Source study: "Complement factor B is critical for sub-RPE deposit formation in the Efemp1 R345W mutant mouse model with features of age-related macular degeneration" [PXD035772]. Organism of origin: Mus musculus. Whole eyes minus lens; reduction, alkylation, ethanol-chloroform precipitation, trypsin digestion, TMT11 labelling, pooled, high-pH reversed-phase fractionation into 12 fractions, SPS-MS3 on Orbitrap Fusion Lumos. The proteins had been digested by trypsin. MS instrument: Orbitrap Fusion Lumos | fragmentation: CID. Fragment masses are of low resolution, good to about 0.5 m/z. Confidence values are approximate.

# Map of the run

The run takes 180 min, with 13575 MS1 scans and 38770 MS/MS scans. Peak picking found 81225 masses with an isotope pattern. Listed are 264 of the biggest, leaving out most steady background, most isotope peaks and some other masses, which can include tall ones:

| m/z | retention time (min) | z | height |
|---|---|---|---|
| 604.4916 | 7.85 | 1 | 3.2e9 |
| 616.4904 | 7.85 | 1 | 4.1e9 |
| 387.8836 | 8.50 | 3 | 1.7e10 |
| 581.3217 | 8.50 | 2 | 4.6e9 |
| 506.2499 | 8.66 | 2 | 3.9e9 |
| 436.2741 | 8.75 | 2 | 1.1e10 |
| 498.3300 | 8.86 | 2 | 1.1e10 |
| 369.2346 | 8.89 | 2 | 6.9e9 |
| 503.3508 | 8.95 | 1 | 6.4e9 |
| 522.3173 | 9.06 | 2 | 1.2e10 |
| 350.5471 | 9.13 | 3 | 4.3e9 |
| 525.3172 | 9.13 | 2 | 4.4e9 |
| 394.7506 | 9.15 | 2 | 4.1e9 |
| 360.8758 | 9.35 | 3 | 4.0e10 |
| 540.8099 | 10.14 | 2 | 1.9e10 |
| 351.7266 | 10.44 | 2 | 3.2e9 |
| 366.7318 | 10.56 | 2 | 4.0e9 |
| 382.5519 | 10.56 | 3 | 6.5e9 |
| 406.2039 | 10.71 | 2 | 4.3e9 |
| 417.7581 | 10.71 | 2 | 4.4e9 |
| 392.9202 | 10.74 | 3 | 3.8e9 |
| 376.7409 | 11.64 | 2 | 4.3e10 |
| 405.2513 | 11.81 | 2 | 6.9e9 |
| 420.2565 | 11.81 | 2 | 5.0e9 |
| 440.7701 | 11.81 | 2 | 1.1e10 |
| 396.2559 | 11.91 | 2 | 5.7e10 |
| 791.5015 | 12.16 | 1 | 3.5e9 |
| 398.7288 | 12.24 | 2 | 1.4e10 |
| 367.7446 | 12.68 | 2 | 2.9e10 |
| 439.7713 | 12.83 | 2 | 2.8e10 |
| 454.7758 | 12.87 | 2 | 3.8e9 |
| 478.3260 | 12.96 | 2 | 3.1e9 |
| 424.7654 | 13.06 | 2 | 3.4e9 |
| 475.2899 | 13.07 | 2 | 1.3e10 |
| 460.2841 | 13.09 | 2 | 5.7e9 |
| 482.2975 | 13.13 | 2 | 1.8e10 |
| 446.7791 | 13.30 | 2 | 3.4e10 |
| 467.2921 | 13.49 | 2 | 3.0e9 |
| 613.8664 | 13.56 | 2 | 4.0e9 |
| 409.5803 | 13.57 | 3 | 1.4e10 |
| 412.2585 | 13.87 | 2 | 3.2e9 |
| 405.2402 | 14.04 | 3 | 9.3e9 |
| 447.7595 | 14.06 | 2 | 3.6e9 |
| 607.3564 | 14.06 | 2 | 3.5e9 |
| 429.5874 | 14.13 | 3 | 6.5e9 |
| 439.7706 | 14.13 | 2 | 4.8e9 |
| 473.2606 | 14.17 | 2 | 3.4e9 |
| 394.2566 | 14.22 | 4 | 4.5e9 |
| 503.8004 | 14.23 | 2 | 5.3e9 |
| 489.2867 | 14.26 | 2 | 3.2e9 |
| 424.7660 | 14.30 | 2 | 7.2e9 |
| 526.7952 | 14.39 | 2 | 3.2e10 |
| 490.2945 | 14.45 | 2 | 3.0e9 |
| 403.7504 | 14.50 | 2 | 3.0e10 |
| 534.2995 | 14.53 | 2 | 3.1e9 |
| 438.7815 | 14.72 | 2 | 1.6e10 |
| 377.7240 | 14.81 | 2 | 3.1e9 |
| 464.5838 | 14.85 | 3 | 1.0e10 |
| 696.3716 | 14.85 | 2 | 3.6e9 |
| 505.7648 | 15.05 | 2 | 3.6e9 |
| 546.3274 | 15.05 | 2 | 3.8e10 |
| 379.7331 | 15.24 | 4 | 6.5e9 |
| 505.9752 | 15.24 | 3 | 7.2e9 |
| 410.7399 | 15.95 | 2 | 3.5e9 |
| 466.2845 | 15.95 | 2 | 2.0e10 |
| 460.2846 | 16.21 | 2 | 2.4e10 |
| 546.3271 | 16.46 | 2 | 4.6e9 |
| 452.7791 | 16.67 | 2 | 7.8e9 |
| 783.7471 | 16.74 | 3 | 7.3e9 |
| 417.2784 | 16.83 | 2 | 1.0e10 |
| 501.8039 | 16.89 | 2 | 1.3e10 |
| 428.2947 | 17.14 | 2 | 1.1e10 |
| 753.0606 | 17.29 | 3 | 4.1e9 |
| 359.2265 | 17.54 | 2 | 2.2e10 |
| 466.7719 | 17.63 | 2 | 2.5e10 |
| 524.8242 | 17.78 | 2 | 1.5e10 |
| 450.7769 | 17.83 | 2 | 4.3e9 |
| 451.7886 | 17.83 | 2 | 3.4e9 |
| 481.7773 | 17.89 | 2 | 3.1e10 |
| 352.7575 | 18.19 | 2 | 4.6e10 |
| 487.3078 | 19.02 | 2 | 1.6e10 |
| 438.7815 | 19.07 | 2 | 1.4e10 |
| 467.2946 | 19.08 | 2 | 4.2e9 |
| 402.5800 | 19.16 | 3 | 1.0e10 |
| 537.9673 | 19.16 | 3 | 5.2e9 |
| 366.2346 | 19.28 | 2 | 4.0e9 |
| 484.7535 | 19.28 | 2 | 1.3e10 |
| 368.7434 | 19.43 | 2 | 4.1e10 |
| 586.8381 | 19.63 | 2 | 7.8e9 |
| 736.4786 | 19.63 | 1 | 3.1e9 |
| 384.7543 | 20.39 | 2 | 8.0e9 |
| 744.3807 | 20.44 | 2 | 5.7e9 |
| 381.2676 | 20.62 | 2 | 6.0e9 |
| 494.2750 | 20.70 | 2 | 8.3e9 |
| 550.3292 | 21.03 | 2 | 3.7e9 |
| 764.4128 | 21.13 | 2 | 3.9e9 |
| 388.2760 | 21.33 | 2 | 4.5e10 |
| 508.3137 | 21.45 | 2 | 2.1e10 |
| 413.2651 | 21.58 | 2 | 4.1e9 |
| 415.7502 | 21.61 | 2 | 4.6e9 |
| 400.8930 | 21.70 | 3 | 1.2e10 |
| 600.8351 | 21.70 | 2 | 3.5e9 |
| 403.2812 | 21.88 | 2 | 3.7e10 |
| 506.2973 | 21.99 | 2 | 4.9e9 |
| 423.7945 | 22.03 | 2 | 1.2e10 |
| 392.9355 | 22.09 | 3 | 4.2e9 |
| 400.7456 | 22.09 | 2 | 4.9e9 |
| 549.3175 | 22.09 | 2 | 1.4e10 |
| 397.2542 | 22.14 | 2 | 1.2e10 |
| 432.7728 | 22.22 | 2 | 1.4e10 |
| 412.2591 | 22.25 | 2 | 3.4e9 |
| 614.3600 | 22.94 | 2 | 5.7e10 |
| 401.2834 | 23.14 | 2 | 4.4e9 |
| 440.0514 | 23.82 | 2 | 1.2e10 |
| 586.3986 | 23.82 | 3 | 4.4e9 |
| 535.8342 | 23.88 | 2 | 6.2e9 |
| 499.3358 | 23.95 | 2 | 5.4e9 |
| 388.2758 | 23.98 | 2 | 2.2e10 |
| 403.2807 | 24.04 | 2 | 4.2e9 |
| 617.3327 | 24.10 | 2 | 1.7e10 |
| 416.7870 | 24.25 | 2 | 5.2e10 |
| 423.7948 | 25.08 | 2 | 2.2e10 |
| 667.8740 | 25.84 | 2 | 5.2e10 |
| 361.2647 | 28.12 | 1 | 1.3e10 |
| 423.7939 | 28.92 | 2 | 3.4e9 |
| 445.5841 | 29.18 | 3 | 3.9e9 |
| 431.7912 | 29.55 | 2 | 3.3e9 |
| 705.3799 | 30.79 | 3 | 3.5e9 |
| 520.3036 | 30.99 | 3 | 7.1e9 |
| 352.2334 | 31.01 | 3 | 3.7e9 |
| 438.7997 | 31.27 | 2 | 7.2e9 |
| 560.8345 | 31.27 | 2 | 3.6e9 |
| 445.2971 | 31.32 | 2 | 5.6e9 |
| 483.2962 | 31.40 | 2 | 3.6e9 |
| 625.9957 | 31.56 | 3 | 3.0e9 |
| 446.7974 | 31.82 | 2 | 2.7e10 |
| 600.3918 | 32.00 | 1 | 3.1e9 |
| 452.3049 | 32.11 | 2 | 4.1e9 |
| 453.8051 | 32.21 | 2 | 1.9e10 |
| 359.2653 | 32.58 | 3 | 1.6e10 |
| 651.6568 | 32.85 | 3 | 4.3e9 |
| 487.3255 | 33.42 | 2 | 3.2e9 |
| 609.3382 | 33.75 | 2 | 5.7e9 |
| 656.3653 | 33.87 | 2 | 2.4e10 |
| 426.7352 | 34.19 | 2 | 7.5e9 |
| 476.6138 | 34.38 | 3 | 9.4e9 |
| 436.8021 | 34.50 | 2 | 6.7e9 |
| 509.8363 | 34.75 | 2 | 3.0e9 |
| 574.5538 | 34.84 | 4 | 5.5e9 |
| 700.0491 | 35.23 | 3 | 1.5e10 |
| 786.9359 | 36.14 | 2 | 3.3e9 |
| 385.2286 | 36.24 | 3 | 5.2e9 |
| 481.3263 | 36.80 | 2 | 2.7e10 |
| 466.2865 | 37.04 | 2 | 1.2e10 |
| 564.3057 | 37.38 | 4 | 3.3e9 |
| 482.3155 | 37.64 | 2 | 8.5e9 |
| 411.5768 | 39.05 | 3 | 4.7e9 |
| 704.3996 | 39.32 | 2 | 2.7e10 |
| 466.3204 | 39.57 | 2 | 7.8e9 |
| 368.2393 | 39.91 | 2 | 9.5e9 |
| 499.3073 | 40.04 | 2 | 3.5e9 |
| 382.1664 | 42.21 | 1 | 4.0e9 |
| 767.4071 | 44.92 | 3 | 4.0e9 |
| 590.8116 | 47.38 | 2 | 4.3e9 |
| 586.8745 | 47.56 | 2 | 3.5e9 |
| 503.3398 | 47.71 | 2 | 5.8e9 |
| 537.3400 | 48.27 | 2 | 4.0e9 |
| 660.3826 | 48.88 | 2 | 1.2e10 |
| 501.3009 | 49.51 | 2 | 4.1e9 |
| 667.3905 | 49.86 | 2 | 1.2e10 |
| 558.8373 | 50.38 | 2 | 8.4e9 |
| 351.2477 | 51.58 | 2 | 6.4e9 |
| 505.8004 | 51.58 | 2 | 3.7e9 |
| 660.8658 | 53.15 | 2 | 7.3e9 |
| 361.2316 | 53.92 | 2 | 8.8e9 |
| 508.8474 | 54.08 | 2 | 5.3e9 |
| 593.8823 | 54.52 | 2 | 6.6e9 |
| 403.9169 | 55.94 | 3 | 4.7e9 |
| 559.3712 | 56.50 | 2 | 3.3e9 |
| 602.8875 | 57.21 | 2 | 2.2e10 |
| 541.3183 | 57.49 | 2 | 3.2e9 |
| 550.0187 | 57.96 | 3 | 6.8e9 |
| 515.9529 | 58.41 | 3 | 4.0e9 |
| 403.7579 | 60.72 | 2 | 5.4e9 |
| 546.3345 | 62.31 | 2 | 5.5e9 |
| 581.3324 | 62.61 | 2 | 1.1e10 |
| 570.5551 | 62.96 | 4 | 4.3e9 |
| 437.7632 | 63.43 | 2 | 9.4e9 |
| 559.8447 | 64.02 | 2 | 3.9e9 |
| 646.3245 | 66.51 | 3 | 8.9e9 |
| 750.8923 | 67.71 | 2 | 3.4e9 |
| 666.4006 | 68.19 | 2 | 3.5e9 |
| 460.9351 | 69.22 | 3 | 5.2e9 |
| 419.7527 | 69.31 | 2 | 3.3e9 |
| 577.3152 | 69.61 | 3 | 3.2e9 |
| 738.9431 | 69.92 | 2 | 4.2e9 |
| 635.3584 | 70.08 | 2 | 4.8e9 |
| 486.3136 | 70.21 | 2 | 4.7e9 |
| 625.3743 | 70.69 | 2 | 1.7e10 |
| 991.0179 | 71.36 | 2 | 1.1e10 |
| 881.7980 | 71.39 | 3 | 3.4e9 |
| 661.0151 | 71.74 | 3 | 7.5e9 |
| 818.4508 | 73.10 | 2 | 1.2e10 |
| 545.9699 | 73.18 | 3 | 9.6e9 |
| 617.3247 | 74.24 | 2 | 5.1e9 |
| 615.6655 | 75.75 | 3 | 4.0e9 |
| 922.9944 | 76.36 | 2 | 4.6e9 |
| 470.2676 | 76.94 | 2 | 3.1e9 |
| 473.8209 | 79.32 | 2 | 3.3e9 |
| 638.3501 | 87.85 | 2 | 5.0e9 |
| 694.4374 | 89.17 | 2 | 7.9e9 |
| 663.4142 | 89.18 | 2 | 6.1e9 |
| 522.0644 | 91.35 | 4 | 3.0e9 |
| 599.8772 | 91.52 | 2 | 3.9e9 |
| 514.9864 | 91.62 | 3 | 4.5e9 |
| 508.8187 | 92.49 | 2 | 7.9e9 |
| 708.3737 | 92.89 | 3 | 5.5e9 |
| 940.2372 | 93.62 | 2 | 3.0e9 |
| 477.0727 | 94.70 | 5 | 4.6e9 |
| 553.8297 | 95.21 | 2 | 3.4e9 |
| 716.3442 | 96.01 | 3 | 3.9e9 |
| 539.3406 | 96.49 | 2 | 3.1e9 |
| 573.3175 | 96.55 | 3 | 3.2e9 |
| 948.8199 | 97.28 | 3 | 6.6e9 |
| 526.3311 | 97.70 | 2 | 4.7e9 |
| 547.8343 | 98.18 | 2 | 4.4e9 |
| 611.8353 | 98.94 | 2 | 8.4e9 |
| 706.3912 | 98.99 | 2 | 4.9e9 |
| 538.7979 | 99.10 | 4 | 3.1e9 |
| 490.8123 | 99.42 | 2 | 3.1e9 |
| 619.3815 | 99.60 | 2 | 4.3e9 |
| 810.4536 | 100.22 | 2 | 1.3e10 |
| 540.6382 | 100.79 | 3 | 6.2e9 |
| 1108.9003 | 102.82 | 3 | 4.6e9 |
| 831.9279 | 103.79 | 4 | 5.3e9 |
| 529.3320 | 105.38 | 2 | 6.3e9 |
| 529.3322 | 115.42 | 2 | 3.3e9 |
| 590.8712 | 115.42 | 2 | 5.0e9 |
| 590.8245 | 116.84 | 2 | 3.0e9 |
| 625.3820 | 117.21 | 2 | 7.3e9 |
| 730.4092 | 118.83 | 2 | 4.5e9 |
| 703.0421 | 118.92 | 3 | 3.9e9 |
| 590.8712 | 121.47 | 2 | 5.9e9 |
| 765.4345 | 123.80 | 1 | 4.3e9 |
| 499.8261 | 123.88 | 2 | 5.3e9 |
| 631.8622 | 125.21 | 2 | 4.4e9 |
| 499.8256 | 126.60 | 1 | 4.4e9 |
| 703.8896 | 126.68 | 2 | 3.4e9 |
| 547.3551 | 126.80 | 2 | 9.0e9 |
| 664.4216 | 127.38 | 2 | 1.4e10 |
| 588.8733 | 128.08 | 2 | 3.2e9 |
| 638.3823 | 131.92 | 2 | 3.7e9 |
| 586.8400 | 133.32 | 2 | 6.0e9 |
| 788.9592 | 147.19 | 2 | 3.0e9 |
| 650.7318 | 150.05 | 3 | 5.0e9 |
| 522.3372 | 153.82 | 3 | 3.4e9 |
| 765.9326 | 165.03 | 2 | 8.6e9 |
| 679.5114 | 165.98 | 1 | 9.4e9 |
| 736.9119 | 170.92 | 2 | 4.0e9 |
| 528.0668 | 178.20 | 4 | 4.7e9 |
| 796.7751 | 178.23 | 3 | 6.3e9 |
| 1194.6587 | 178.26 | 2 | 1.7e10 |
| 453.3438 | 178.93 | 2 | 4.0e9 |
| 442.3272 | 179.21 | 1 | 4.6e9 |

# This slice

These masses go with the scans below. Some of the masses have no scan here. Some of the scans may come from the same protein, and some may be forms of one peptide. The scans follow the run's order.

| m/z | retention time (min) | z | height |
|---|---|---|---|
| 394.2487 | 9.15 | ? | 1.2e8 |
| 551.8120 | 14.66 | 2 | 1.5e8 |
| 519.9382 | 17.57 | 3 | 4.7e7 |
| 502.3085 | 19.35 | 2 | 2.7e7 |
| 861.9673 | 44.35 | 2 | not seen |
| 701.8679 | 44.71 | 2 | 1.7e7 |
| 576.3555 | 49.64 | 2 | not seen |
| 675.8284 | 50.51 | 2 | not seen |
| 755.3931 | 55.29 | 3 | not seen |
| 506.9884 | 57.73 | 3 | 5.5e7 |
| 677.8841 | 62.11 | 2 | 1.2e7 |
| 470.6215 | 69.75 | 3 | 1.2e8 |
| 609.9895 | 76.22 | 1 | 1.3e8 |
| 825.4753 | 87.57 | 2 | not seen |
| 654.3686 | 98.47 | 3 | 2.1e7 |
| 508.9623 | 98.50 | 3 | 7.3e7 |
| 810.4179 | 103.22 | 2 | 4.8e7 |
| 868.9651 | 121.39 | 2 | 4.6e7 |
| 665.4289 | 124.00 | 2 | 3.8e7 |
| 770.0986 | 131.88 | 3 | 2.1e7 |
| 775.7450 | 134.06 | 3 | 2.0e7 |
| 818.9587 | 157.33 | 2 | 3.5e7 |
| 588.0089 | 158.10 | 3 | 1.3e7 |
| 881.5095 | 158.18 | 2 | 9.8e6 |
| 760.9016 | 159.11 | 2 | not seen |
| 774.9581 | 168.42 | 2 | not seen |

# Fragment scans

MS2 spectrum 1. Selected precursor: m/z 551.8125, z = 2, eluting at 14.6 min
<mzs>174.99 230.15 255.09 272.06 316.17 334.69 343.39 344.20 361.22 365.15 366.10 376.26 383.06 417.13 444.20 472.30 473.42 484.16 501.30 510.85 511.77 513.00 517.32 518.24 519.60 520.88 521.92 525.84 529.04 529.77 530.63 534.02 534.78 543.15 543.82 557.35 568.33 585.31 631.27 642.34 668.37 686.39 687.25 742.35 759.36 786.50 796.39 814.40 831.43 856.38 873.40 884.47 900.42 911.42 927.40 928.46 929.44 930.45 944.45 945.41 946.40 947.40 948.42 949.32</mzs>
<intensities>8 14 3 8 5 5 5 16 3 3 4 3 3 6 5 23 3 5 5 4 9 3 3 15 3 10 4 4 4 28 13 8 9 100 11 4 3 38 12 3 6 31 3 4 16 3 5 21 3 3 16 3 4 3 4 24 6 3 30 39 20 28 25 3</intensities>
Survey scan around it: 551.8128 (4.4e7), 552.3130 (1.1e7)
Possible peptides: {"[+229.1629]-NQLTQNR": 0.99}
From: Metastasis-associated protein MTA2 (Mta2, Q9R190)
Ions assigned:
174.99  y1+
272.06  y2-NH3+
344.20  b1+
417.13  y3+
444.20  a2+
472.30  b2+
473.42  b2+ isotope
501.30  y4-NH3+
518.24  y4+
543.15  precursor-H2O++
557.35  a3+
568.33  b3-NH3+
585.31  b3+
631.27  y5+
668.37  b4-H2O+
686.39  b4+
687.25  b4+ isotope
742.35  y6-NH3+
759.36  y6+
796.39  b5-H2O+
814.40  b5+
900.42  a6+
911.42  b6-NH3+
928.46  b6+
929.44  b6+ isotope

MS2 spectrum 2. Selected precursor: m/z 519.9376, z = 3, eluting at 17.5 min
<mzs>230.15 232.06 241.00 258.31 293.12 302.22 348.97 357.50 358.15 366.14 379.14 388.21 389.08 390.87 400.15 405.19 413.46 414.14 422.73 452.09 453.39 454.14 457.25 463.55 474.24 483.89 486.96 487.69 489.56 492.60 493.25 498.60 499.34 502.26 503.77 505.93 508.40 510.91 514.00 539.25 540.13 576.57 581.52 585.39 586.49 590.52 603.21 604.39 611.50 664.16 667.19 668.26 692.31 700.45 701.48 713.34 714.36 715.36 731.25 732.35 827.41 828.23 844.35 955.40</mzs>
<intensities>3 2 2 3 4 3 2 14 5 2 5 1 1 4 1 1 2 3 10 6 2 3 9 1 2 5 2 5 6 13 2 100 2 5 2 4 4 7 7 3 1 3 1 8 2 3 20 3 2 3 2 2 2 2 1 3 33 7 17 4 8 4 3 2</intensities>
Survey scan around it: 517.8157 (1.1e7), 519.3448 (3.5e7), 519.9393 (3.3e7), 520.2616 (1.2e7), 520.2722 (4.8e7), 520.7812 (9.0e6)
Possible peptides: {"[+229.1629]-QVQEIQSHM[+15.9949]GR": 0.99}
From: Golgi SNAP receptor complex member 2 (Gosr2, O35166)
Ions assigned:
302.22  y5++
358.15  b1+
366.14  y6++
379.14  y3+
422.73  y7++
457.25  b2+
585.39  b3+
586.49  b3+ isotope
603.21  y5+
604.39  y5+ isotope
692.31  b10++
714.36  b4+
715.36  b4+ isotope
731.25  y6+
732.35  y6+ isotope
827.41  b5+
828.23  b5+ isotope
844.35  y7+

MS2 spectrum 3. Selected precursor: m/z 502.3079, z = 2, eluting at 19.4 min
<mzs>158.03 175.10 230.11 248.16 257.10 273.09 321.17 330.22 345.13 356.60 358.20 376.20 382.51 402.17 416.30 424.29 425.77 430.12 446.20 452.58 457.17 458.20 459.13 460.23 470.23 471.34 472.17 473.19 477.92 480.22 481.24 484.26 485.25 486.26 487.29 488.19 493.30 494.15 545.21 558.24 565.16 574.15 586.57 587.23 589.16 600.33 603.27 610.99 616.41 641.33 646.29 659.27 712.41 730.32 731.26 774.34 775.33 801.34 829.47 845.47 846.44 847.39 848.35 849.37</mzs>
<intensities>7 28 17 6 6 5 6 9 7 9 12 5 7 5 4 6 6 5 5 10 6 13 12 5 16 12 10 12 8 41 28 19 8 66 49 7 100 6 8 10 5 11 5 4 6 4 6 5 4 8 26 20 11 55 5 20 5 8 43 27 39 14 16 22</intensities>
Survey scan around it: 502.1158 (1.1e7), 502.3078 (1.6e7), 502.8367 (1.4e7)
Possible peptides: {"[+229.1629]-QTVTAVR": 0.98}
From: Regulator of G-protein signaling 9 (Rgs9, O54828)
Ions assigned:
158.03  y1-NH3+
175.10  y1+
257.10  y2-NH3+
273.09  y5++
330.22  a1+
345.13  y3+
358.20  b1+
446.20  y4+
493.30  precursor-H2O++
545.21  y5+
558.24  b3+
641.33  b4-H2O+
646.29  y6+
659.27  b4+
712.41  b5-H2O+
730.32  b5+
731.26  b5+ isotope
829.47  b6+

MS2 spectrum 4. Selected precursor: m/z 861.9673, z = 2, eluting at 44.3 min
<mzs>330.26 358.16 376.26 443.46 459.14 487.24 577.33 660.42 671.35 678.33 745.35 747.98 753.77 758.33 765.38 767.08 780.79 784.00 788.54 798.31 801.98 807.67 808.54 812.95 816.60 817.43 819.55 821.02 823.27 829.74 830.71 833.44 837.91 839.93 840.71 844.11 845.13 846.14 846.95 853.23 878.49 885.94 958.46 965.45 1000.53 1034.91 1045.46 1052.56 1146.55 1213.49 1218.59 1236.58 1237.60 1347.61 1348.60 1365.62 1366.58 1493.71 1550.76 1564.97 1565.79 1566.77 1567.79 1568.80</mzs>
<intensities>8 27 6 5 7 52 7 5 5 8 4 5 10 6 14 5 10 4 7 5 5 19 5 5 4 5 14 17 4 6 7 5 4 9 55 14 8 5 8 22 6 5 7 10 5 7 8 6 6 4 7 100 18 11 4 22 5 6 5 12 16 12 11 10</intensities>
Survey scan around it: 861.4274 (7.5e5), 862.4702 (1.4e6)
Possible peptides: {"[+229.1629]-QEPSSSLSTSNK[+229.1629]": 0.99}
From: Tyrosine-protein phosphatase non-receptor type 13 (Ptpn13, Q64512)
Ions assigned:
330.26  a1+
358.16  b1+
376.26  y1+
459.14  a2+
487.24  b2+
577.33  y3+
660.42  y4-H2O+
671.35  b4+
678.33  y4+
758.33  b5+
765.38  y5+
817.43  a6+
853.23  precursor-H2O++
878.49  y6+
958.46  b7+
965.45  y7+
1045.46  b8+
1052.56  y8+
1146.55  b9+
1218.59  y10-H2O+
1236.58  y10+
1237.60  y10+ isotope
1347.61  b11+
1365.62  y11+
1366.58  y11+ isotope

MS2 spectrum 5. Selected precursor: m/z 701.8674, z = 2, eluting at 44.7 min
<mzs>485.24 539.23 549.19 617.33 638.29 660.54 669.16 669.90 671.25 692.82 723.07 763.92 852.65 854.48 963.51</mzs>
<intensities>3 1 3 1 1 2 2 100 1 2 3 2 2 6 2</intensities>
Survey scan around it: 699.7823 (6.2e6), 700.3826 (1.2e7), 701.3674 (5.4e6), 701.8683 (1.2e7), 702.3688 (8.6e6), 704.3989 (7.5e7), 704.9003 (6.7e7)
Possible peptides: {"[+229.1629]-GM[+15.9949]DSEVYK[+229.1629]": 0.90}
From: Potassium/sodium hyperpolarization-activated cyclic nucleotide-gated channel 1 (Hcn1, O88704)
Ions assigned:
485.24  y6++
539.23  y2+
549.19  b3+
638.29  y3+
692.82  precursor-H2O++
854.48  y5+

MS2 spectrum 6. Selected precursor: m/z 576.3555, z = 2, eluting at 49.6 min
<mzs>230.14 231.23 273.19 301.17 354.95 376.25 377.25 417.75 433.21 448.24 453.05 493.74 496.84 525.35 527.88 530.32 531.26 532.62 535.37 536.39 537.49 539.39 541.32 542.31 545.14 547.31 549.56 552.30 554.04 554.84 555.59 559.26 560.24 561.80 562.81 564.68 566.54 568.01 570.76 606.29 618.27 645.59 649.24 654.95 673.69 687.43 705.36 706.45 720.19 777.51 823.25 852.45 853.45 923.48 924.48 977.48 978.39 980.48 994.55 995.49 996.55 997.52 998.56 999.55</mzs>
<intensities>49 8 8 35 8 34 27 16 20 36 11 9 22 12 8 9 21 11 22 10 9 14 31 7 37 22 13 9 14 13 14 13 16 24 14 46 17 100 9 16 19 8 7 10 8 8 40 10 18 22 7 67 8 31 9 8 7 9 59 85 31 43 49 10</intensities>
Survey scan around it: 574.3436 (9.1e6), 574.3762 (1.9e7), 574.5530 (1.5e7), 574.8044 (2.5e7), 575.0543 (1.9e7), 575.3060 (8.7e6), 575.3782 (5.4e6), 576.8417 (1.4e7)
Possible peptides: unknown

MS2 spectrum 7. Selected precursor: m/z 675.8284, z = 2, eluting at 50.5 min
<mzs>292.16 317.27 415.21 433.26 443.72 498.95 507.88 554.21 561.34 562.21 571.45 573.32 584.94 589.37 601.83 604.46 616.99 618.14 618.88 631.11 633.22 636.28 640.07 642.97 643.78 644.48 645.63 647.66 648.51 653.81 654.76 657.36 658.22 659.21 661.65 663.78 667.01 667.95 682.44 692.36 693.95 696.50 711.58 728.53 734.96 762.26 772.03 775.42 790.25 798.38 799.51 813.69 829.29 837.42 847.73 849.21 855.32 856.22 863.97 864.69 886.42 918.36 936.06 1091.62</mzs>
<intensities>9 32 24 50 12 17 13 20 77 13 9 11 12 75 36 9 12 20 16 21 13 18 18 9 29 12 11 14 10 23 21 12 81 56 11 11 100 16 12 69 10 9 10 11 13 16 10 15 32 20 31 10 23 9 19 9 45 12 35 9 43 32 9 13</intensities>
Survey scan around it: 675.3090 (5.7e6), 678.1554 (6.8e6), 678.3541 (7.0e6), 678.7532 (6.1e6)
Possible peptides: {"[+42.0106]-MYQGHMQGK[+229.1629]": 0.99}
From: PEX5-related protein (Pex5l, F8SLP8)
Ions assigned:
415.21  y2-H2O+ or y5++
433.26  y2+
443.72  y6++
507.88  y7++
561.34  y3+
562.21  y3+ isotope
589.37  y8++
667.01  precursor-H2O++
692.36  y4+
790.25  b6+
829.29  y5+
886.42  y6+
918.36  b7+

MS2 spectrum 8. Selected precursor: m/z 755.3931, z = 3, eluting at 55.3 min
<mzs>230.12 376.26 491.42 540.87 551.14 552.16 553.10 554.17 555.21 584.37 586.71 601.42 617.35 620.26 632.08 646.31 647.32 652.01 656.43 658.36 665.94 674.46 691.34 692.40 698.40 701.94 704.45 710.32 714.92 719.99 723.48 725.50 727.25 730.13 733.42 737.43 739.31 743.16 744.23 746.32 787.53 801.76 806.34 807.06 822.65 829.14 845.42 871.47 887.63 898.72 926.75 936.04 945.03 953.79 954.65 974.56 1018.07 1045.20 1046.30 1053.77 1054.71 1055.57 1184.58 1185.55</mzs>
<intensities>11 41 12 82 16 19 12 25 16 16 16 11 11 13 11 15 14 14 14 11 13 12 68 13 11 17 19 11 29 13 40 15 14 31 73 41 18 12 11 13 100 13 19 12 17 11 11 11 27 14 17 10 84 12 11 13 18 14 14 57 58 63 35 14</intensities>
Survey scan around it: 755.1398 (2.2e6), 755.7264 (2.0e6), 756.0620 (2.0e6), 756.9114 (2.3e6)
Possible peptides: {"[+229.1629]-SYQK[+229.1629]N[+0.9840]SYQDAEDK[+229.1629]": 0.95}
From: Caldesmon 1 (Cald1, E9QA15)
Ions assigned:
376.26  y1+
491.42  y2+
540.87  b5++
620.26  y3+
665.94  b7++
691.34  y4+
692.40  y4+ isotope
730.13  b8++
787.53  b9++
806.34  y5+
829.14  y10++
887.63  b11++
936.04  b12-H2O++
945.03  b12++
974.56  y12++
1184.58  y8+
1185.55  y8+ isotope

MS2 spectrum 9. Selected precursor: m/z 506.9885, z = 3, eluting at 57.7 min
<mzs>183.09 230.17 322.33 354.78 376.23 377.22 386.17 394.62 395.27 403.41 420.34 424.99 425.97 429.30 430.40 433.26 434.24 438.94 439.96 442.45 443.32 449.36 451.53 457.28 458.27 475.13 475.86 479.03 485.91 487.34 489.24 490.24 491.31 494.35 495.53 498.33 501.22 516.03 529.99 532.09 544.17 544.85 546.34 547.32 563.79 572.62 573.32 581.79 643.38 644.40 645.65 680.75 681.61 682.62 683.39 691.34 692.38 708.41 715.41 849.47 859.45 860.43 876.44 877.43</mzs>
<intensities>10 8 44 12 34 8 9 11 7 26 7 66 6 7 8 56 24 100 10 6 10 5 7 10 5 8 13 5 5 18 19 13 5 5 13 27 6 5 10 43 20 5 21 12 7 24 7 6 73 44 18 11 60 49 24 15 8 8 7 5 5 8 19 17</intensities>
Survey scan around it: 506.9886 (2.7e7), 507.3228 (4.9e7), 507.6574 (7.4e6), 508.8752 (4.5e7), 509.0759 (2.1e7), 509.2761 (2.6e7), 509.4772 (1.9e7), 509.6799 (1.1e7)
Possible peptides: {"[+229.1629]-RAPPGPAPLGK[+229.1629]": 0.99}
From: Protein MGARP (Mgarp, Q8VI64)
Ions assigned:
322.33  y4++
354.78  b5++
376.23  y1+
377.22  y1+ isotope
386.17  b1+
403.41  b6++
429.30  a2+
433.26  y2+
438.94  b7++
457.28  b2+
487.34  b8++
532.09  y9++
546.34  y3+
572.62  b10++
643.38  y4+
708.41  b5+
859.45  b7-NH3+
876.44  b7+

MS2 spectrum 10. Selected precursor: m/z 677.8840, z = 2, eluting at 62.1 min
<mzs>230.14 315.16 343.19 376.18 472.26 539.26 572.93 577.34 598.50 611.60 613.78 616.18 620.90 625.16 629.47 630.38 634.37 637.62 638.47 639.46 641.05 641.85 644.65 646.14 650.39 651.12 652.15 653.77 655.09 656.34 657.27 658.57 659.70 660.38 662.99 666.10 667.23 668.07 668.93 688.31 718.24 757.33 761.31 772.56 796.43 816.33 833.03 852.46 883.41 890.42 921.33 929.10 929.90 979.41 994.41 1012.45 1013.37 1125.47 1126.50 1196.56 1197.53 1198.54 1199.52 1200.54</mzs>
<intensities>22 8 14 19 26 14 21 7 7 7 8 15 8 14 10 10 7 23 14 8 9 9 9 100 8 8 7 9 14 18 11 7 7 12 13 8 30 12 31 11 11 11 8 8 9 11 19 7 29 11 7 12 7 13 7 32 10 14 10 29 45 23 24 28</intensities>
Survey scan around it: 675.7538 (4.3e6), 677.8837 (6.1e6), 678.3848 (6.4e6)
Possible peptides: {"[+229.1629]-IESEQYK[+229.1629]": 0.99}
From: Arf-GAP with GTPase, ANK repeat and PH domain-containing protein 2 (Agap2, Q3UHD9)
Ions assigned:
315.16  a1+
343.19  b1+
376.18  y1+
472.26  b2+
539.26  y2+
667.23  y3+
668.07  y3+ isotope
668.93  precursor-H2O++
688.31  b4+
796.43  y4+
816.33  b5+
883.41  y5+
979.41  b6+
994.41  y6-H2O+
1012.45  y6+
1013.37  y6+ isotope

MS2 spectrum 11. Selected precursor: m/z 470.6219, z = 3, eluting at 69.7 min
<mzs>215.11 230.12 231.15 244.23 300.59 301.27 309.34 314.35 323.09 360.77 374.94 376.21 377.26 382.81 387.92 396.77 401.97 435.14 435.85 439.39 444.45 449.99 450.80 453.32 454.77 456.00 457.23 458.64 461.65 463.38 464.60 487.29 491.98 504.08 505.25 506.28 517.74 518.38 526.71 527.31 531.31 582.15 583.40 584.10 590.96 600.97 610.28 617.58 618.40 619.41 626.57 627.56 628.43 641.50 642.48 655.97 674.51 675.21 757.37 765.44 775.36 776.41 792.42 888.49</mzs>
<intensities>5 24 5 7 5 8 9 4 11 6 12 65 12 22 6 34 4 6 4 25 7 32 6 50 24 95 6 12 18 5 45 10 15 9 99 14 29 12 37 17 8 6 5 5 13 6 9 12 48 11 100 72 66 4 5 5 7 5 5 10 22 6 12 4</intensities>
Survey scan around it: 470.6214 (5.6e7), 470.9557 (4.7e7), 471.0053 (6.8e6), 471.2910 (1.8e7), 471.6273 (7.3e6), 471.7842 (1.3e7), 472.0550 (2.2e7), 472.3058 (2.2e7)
Possible peptides: {"[+229.1629]-RGTTFLEK[+229.1629]": 0.95}
From: Torsin-1A-interacting protein 1 (Tor1aip1, Q921T2)
Ions assigned:
323.09  b4++
376.21  y1+
377.26  y1+ isotope
396.77  b5++
453.32  b6++
464.60  precursor-H2O+++
487.29  y2-H2O+
505.25  y2+
506.28  y2+ isotope
517.74  b7++
527.31  b3-NH3+
618.40  y3+
619.41  y3+ isotope
765.44  y4+
792.42  b5+

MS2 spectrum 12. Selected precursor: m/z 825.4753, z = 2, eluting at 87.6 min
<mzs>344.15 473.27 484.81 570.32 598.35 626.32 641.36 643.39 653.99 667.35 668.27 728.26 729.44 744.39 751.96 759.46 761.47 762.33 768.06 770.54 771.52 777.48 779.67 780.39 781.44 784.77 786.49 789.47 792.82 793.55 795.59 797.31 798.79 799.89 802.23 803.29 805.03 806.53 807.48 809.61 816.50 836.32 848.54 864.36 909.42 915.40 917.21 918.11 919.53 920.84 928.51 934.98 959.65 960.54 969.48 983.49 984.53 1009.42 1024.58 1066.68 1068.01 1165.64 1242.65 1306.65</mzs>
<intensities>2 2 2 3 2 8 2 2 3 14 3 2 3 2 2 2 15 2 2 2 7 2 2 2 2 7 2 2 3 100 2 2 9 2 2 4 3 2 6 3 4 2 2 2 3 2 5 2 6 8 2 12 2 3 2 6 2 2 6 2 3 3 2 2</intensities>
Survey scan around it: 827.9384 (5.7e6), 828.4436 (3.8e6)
Possible peptides: {"[+229.1629]-NPNAPM[+15.9949]LPPPK[+229.1629]": 0.90}
From: U2 snRNP-associated SURP motif-containing protein (U2surp, Q6NV83)
Ions assigned:
344.15  b1+
473.27  y2+
570.32  y3+
626.32  b4+
653.99  y10++
667.35  y4+
668.27  y4+ isotope
816.50  precursor-H2O++
983.49  b7+
984.53  b7+ isotope
1024.58  y7+
1306.65  y10+

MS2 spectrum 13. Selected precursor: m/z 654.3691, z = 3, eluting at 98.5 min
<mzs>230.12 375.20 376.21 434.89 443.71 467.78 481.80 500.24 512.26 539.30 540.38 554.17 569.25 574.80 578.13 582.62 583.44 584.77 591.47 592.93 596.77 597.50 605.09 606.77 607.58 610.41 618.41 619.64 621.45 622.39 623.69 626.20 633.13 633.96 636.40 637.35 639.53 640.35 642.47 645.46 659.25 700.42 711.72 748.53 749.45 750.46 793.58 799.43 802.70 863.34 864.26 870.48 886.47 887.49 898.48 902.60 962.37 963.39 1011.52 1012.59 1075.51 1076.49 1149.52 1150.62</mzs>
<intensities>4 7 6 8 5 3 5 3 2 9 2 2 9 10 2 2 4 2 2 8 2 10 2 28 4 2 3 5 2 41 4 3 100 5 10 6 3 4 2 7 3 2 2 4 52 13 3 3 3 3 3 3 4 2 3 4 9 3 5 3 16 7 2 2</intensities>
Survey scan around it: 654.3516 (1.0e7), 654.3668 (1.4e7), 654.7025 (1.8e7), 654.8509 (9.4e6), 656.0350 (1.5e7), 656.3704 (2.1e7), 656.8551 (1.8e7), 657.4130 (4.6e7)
Possible peptides: {"[+229.1629]-QVSDM[+15.9949]GVIHPLYK[+229.1629]": 0.99}
From: Beta-sarcoglycan (Sgcb, P82349)
Ions assigned:
375.20  y4++
443.71  y5++
481.80  b7++
500.24  y6++
539.30  y2+
540.38  y2+ isotope
606.77  b9++
659.25  b4+
749.45  y4+
750.46  y4+ isotope
863.34  b6+
886.47  y5+
887.49  y5+ isotope
962.37  b7+
963.39  b7+ isotope
1075.51  b8+
1076.49  b8+ isotope

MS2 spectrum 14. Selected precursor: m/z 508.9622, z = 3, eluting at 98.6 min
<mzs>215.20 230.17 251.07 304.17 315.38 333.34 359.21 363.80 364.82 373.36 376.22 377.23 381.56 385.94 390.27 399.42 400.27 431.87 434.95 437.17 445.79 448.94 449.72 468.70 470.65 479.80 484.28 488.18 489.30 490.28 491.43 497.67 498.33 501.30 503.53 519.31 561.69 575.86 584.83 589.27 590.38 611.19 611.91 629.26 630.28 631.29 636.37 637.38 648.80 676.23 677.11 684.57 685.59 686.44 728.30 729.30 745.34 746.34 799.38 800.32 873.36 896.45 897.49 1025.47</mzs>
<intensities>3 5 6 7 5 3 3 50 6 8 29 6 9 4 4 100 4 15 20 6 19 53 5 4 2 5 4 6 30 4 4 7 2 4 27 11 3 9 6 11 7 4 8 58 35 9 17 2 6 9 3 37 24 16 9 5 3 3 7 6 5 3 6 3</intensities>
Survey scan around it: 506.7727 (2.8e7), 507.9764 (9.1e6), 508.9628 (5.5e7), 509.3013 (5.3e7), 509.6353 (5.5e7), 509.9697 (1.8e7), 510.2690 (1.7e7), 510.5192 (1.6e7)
Possible peptides: {"[+229.1629]-DPK[+229.1629]PEPVER": 0.35}
From: Protein prune homolog 2 (Prune2, Q52KR3), if the peptide is right
Ions assigned:
304.17  y2+
315.38  y5++
363.80  y6++
448.94  b4++
629.26  y5+
676.23  b8++
799.38  b3+
896.45  b4+
1025.47  b5+

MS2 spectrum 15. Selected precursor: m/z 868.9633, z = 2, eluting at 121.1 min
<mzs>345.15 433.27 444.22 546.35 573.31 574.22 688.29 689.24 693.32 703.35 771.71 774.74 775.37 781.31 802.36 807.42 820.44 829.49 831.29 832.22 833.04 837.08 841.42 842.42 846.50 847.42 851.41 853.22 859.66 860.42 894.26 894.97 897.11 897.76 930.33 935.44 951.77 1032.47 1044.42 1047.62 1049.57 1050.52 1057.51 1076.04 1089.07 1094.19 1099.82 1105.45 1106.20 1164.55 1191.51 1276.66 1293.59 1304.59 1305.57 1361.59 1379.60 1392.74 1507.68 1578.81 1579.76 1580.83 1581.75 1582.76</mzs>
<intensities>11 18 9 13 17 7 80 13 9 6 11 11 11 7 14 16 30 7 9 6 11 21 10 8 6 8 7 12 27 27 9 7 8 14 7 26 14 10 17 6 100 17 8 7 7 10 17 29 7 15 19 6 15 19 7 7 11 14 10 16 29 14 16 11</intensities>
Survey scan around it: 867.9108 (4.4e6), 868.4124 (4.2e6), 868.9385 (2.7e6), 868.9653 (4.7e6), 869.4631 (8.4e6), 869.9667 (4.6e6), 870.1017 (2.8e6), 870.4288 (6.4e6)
Possible peptides: {"[+229.1629]-DVEDGNANFLGK[+229.1629]": 0.98}
From: Guanylate cyclase soluble subunit alpha-1 (Gucy1a1, Q9ERL9)
Ions assigned:
345.15  b1+
433.27  y2+
444.22  b2+
546.35  y3+
573.31  b3+
574.22  b3+ isotope
688.29  b4+
689.24  b4+ isotope
693.32  y4+
807.42  y5+
841.42  b6-H2O+
930.33  b7+
1044.42  b8+
1049.57  y8+
1050.52  y8+ isotope
1164.55  y9+
1191.51  b9+
1293.59  y10+
1304.59  b10+
1305.57  b10+ isotope
1361.59  b11+
1392.74  y11+

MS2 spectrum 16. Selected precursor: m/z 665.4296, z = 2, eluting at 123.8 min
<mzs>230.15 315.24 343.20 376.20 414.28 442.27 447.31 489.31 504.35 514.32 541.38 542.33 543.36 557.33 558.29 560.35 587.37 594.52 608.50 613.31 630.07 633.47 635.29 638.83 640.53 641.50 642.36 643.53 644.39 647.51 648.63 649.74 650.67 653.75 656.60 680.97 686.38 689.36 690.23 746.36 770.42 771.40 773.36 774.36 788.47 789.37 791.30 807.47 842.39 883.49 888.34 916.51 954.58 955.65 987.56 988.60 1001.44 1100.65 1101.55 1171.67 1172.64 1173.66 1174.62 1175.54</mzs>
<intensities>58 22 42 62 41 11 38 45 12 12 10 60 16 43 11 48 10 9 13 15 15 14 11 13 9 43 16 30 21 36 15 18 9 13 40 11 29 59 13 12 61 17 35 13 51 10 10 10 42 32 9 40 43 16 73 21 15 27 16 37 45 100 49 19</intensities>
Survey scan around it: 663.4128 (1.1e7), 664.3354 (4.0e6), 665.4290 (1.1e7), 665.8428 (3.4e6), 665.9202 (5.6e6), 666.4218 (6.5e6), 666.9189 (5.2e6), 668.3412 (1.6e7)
Possible peptides: {"[+229.1629]-LAQVELAK[+229.1629]": 0.99}
From: Grifin (Grifin, Q9D1U0)
Ions assigned:
315.24  a1+
343.20  b1+
376.20  y1+
414.28  b2+
447.31  y2+
514.32  a3+
542.33  b3+
560.35  y3+
641.50  b4+
642.36  b4+ isotope
656.60  precursor-H2O++
689.36  y4+
690.23  y4+ isotope
770.42  b5+
788.47  y5+
789.37  y5+ isotope
883.49  b6+
916.51  y6+
954.58  b7+
955.65  b7+ isotope
987.56  y7+
988.60  y7+ isotope

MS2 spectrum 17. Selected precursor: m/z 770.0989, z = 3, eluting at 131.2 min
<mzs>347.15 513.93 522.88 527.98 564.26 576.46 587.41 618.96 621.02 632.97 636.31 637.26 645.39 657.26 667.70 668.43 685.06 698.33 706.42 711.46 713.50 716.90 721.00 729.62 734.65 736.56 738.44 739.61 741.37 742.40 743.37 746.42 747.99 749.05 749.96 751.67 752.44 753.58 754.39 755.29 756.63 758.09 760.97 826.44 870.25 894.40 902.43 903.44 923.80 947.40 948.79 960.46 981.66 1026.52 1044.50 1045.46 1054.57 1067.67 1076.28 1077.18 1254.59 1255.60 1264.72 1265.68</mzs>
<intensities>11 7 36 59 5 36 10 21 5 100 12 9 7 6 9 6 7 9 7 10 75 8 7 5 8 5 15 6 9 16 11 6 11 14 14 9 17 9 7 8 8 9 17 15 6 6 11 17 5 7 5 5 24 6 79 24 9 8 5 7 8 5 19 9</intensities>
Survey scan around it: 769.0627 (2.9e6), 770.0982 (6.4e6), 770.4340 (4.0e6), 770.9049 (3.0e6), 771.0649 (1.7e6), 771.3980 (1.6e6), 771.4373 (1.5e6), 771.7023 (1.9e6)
Possible peptides: {"[+229.1629]-K[+229.1629]PAQGNPLPPQIFN[+0.9840]GDR": 0.90}
From: SH3 domain-binding glutamic acid-rich-like protein 2 (Sh3bgrl2, Q8BG73)
Ions assigned:
347.15  y3+
513.93  y9-H2O++
522.88  y9++
527.98  b6++
576.46  b7++
587.41  b1+
618.96  y11-H2O++
632.97  b8++
685.06  y12++
713.50  y13++
721.00  b10-H2O++
738.44  b3-NH3+
739.61  b3-NH3+ isotope
947.40  y8+
981.66  b14++
1044.50  y9+
1045.46  y9+ isotope
1054.57  b6+
1067.67  b16++
1254.59  y11+
1255.60  y11+ isotope
1264.72  b8+
1265.68  b8+ isotope

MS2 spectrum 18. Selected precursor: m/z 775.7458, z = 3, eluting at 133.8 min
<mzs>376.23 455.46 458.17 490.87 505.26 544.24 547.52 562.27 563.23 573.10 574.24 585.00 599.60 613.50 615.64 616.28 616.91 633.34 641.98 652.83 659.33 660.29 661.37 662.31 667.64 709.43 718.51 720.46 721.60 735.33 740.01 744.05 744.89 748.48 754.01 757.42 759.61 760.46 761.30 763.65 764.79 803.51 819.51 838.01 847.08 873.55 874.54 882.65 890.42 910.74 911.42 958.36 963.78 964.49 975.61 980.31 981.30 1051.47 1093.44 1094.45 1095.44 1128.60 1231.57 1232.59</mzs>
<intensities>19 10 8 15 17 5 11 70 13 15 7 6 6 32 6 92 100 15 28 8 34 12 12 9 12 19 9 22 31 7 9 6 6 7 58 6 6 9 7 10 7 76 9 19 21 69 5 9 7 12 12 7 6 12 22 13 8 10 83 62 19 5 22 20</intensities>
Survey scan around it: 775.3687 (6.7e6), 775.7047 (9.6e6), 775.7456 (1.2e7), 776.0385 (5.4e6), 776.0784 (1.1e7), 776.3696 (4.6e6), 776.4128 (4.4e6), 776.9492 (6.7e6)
Possible peptides: {"[+229.1629]-NIMM[+15.9949]TQSPSSLAVSAGEK[+229.1629]": 0.55, "[+229.1629]-NIM[+15.9949]MTQSPSSLAVSAGEK[+229.1629]": 0.40}
The site of the modification is ambiguous.
From: Immunoglobulin kappa chain variable 8-27 (Igkv8-27, A0A0G2JF28)
Ions assigned under the best match:
376.23  y1+
505.26  y2+
544.24  y3-H2O+
562.27  y3+
563.23  y3+ isotope
616.28  y4-NH3+
633.34  y4+
652.83  b10-H2O++
709.43  b11-H2O++
718.51  b11++
720.46  y5+
735.33  b4+
744.89  b12-H2O++
754.01  b12++
803.51  b13++
819.51  y6+
838.01  b14-H2O++
847.08  b14++
873.55  b15-H2O++
882.65  b15++
890.42  y7+
911.42  b16++
964.49  b6+
975.61  b17++
1051.47  b7+

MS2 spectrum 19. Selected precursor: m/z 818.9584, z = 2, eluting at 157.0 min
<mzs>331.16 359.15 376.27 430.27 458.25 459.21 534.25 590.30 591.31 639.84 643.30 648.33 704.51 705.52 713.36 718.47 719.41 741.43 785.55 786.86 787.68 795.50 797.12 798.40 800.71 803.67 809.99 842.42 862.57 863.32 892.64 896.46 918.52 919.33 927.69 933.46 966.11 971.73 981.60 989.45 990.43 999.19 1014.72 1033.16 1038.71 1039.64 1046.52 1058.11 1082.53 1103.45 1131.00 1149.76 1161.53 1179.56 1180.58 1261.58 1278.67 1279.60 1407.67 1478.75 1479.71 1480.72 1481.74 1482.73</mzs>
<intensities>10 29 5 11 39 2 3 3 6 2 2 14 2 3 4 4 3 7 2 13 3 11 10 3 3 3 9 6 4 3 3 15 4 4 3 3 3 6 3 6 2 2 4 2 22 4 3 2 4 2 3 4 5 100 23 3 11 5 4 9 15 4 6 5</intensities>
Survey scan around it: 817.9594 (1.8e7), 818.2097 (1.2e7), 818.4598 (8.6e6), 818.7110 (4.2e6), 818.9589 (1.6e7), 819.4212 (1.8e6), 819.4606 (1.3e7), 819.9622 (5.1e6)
Possible peptides: {"[+229.1629]-EVPWTFGGGTK[+229.1629]": 0.99}
From: Ig kappa chain V-III region PC 2880/PC 1229 (P01654)
Ions assigned:
331.16  a1+
359.15  b1+
376.27  y1+
430.27  a2+
458.25  b2+
534.25  y3+
590.30  y9++
591.31  y4+
639.84  y10++
648.33  y5+
713.36  a4+
741.43  b4+
795.50  y6+
809.99  precursor-H2O++
842.42  b5+
896.46  y7+
989.45  b6+
990.43  b6+ isotope
1046.52  b7+
1082.53  y8+
1103.45  b8+
1161.53  y9-H2O+
1179.56  y9+
1180.58  y9+ isotope
1261.58  b10+
1278.67  y10+
1279.60  y10+ isotope

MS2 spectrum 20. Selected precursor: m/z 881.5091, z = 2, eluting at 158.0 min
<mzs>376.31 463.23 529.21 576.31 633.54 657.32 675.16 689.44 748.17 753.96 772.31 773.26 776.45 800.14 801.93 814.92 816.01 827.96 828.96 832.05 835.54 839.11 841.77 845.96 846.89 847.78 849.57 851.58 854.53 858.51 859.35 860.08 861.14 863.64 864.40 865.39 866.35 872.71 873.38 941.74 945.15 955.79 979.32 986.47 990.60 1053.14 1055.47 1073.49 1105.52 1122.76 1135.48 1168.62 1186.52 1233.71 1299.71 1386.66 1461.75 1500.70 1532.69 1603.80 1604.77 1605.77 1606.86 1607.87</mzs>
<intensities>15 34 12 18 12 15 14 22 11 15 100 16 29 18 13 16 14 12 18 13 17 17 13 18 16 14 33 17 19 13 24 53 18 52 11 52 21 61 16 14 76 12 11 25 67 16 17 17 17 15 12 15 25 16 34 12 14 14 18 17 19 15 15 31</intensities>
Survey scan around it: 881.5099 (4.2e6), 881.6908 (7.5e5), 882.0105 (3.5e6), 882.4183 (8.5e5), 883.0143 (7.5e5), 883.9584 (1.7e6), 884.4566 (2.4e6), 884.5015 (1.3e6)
Possible peptides: {"[+229.1629]-ANNQDLTSLLSK[+229.1629]": 0.99}
From: Protein phosphatase 1 regulatory subunit 3A (Ppp1r3a, Q99MR9)
Ions assigned:
376.31  y1+
463.23  y2+
529.21  b3+
576.31  y3+
657.32  b4+
689.44  y4+
772.31  b5+
773.26  b5+ isotope
776.45  y5+
872.71  precursor-H2O++
986.47  b7+
990.60  y7+
1055.47  b8-H2O+
1073.49  b8+
1105.52  y8+
1168.62  b9-H2O+
1186.52  b9+
1233.71  y9+
1299.71  b10+
1386.66  b11+
1461.75  y11+

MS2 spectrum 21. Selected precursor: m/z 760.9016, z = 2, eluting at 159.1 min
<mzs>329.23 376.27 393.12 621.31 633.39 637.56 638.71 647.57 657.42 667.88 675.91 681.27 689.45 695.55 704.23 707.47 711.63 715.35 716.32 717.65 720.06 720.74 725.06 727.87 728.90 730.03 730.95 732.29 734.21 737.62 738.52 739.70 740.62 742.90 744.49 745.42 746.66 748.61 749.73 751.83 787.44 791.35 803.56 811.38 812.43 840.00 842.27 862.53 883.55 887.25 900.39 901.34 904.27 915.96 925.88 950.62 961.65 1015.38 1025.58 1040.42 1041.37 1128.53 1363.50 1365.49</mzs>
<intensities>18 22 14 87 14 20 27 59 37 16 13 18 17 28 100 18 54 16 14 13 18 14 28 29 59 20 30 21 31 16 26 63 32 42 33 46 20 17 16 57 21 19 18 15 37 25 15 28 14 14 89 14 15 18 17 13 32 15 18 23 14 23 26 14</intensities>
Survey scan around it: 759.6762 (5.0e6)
Possible peptides: {"[+229.1629]-YLDLGAYYSAR": 0.85}
From: NADH dehydrogenase [ubiquinone] 1 beta subcomplex subunit 10 (Ndufb10, Q9DCS9)
Ions assigned:
393.12  b1+
621.31  b3+
734.21  b4+
751.83  precursor-H2O++
787.44  y7+
791.35  b5+
862.53  b6+
900.39  y8+
901.34  y8+ isotope
1015.38  y9+
1025.58  b7+
1128.53  y10+

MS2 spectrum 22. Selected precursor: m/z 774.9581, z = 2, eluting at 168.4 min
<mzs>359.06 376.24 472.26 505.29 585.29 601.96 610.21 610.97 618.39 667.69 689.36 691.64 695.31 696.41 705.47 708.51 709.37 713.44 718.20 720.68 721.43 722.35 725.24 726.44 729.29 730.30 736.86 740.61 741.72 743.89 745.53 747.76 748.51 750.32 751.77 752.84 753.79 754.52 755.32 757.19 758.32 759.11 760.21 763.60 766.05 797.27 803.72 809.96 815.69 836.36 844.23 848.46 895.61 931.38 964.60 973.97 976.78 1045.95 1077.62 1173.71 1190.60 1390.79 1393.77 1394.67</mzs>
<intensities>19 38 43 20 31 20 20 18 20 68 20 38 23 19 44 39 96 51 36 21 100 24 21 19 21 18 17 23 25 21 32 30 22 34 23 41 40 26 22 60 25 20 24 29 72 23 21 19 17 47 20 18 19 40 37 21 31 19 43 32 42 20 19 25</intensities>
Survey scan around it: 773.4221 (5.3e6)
Possible peptides: {"[+229.1629]-ELLQMSLEK[+229.1629]": 0.99}
From: Pre-mRNA-splicing factor CWC25 homolog (Cwc25, Q9DBF7)
Ions assigned:
359.06  b1+
376.24  y1+
472.26  b2+
505.29  y2+
585.29  b3+
618.39  y3+
695.31  b4-H2O+
705.47  y4+
713.44  b4+
766.05  precursor-H2O++
836.36  y5+
931.38  b6+
964.60  y6+
1077.62  y7+
1173.71  b8+
1190.60  y8+

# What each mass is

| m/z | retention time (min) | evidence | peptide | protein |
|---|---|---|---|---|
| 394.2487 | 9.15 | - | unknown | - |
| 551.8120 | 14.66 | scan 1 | [+229.1629]-NQLTQNR | Mta2 |
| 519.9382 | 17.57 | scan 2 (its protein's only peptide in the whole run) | [+229.1629]-QVQEIQSHM[+15.9949]GR | Gosr2 (rests on one peptide) |
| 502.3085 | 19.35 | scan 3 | [+229.1629]-QTVTAVR | Rgs9 |
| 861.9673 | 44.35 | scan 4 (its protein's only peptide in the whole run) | [+229.1629]-QEPSSSLSTSNK[+229.1629] | Ptpn13 (rests on one peptide) |
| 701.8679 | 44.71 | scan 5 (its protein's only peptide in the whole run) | [+229.1629]-GM[+15.9949]DSEVYK[+229.1629] | Hcn1 (rests on one peptide) |
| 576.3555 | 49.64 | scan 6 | unknown | - |
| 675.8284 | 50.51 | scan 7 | [+42.0106]-MYQGHMQGK[+229.1629] | Pex5l |
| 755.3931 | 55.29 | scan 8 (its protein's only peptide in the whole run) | [+229.1629]-SYQK[+229.1629]N[+0.9840]SYQDAEDK[+229.1629] | Cald1 (rests on one peptide) |
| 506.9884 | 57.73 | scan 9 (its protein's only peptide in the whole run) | [+229.1629]-RAPPGPAPLGK[+229.1629] | Mgarp (rests on one peptide) |
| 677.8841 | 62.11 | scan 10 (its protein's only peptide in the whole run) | [+229.1629]-IESEQYK[+229.1629] | Agap2 (rests on one peptide) |
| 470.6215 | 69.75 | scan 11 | [+229.1629]-RGTTFLEK[+229.1629] | Tor1aip1 |
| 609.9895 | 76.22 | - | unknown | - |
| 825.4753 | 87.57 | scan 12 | [+229.1629]-NPNAPM[+15.9949]LPPPK[+229.1629] | U2surp |
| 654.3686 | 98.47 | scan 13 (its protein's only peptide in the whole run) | [+229.1629]-QVSDM[+15.9949]GVIHPLYK[+229.1629] | Sgcb (rests on one peptide) |
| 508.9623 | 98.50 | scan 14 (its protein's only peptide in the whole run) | [+229.1629]-DPK[+229.1629]PEPVER (only a guess) | Prune2, if the peptide is right (rests on one peptide) |
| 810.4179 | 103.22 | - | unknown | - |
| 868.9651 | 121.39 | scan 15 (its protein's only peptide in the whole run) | [+229.1629]-DVEDGNANFLGK[+229.1629] | Gucy1a1 (rests on one peptide) |
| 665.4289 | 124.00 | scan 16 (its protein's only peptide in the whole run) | [+229.1629]-LAQVELAK[+229.1629] | Grifin (rests on one peptide) |
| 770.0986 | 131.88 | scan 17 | [+229.1629]-K[+229.1629]PAQGNPLPPQIFN[+0.9840]GDR | Sh3bgrl2 |
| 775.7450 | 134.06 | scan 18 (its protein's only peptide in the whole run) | [+229.1629]-NIMM[+15.9949]TQSPSSLAVSAGEK[+229.1629] (site uncertain) | Igkv8-27 (rests on one peptide) |
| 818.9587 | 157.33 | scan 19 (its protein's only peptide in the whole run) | [+229.1629]-EVPWTFGGGTK[+229.1629] | Ig kappa chain V-III region PC 2880/PC 1229 (P01654) (rests on one peptide) |
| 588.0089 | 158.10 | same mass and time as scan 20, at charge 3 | [+229.1629]-ANNQDLTSLLSK[+229.1629] | Ppp1r3a |
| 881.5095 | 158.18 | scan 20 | [+229.1629]-ANNQDLTSLLSK[+229.1629] | Ppp1r3a |
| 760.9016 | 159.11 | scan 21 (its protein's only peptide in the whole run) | [+229.1629]-YLDLGAYYSAR | Ndufb10 (rests on one peptide) |
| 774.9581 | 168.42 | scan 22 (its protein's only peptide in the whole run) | [+229.1629]-ELLQMSLEK[+229.1629] | Cwc25 (rests on one peptide) |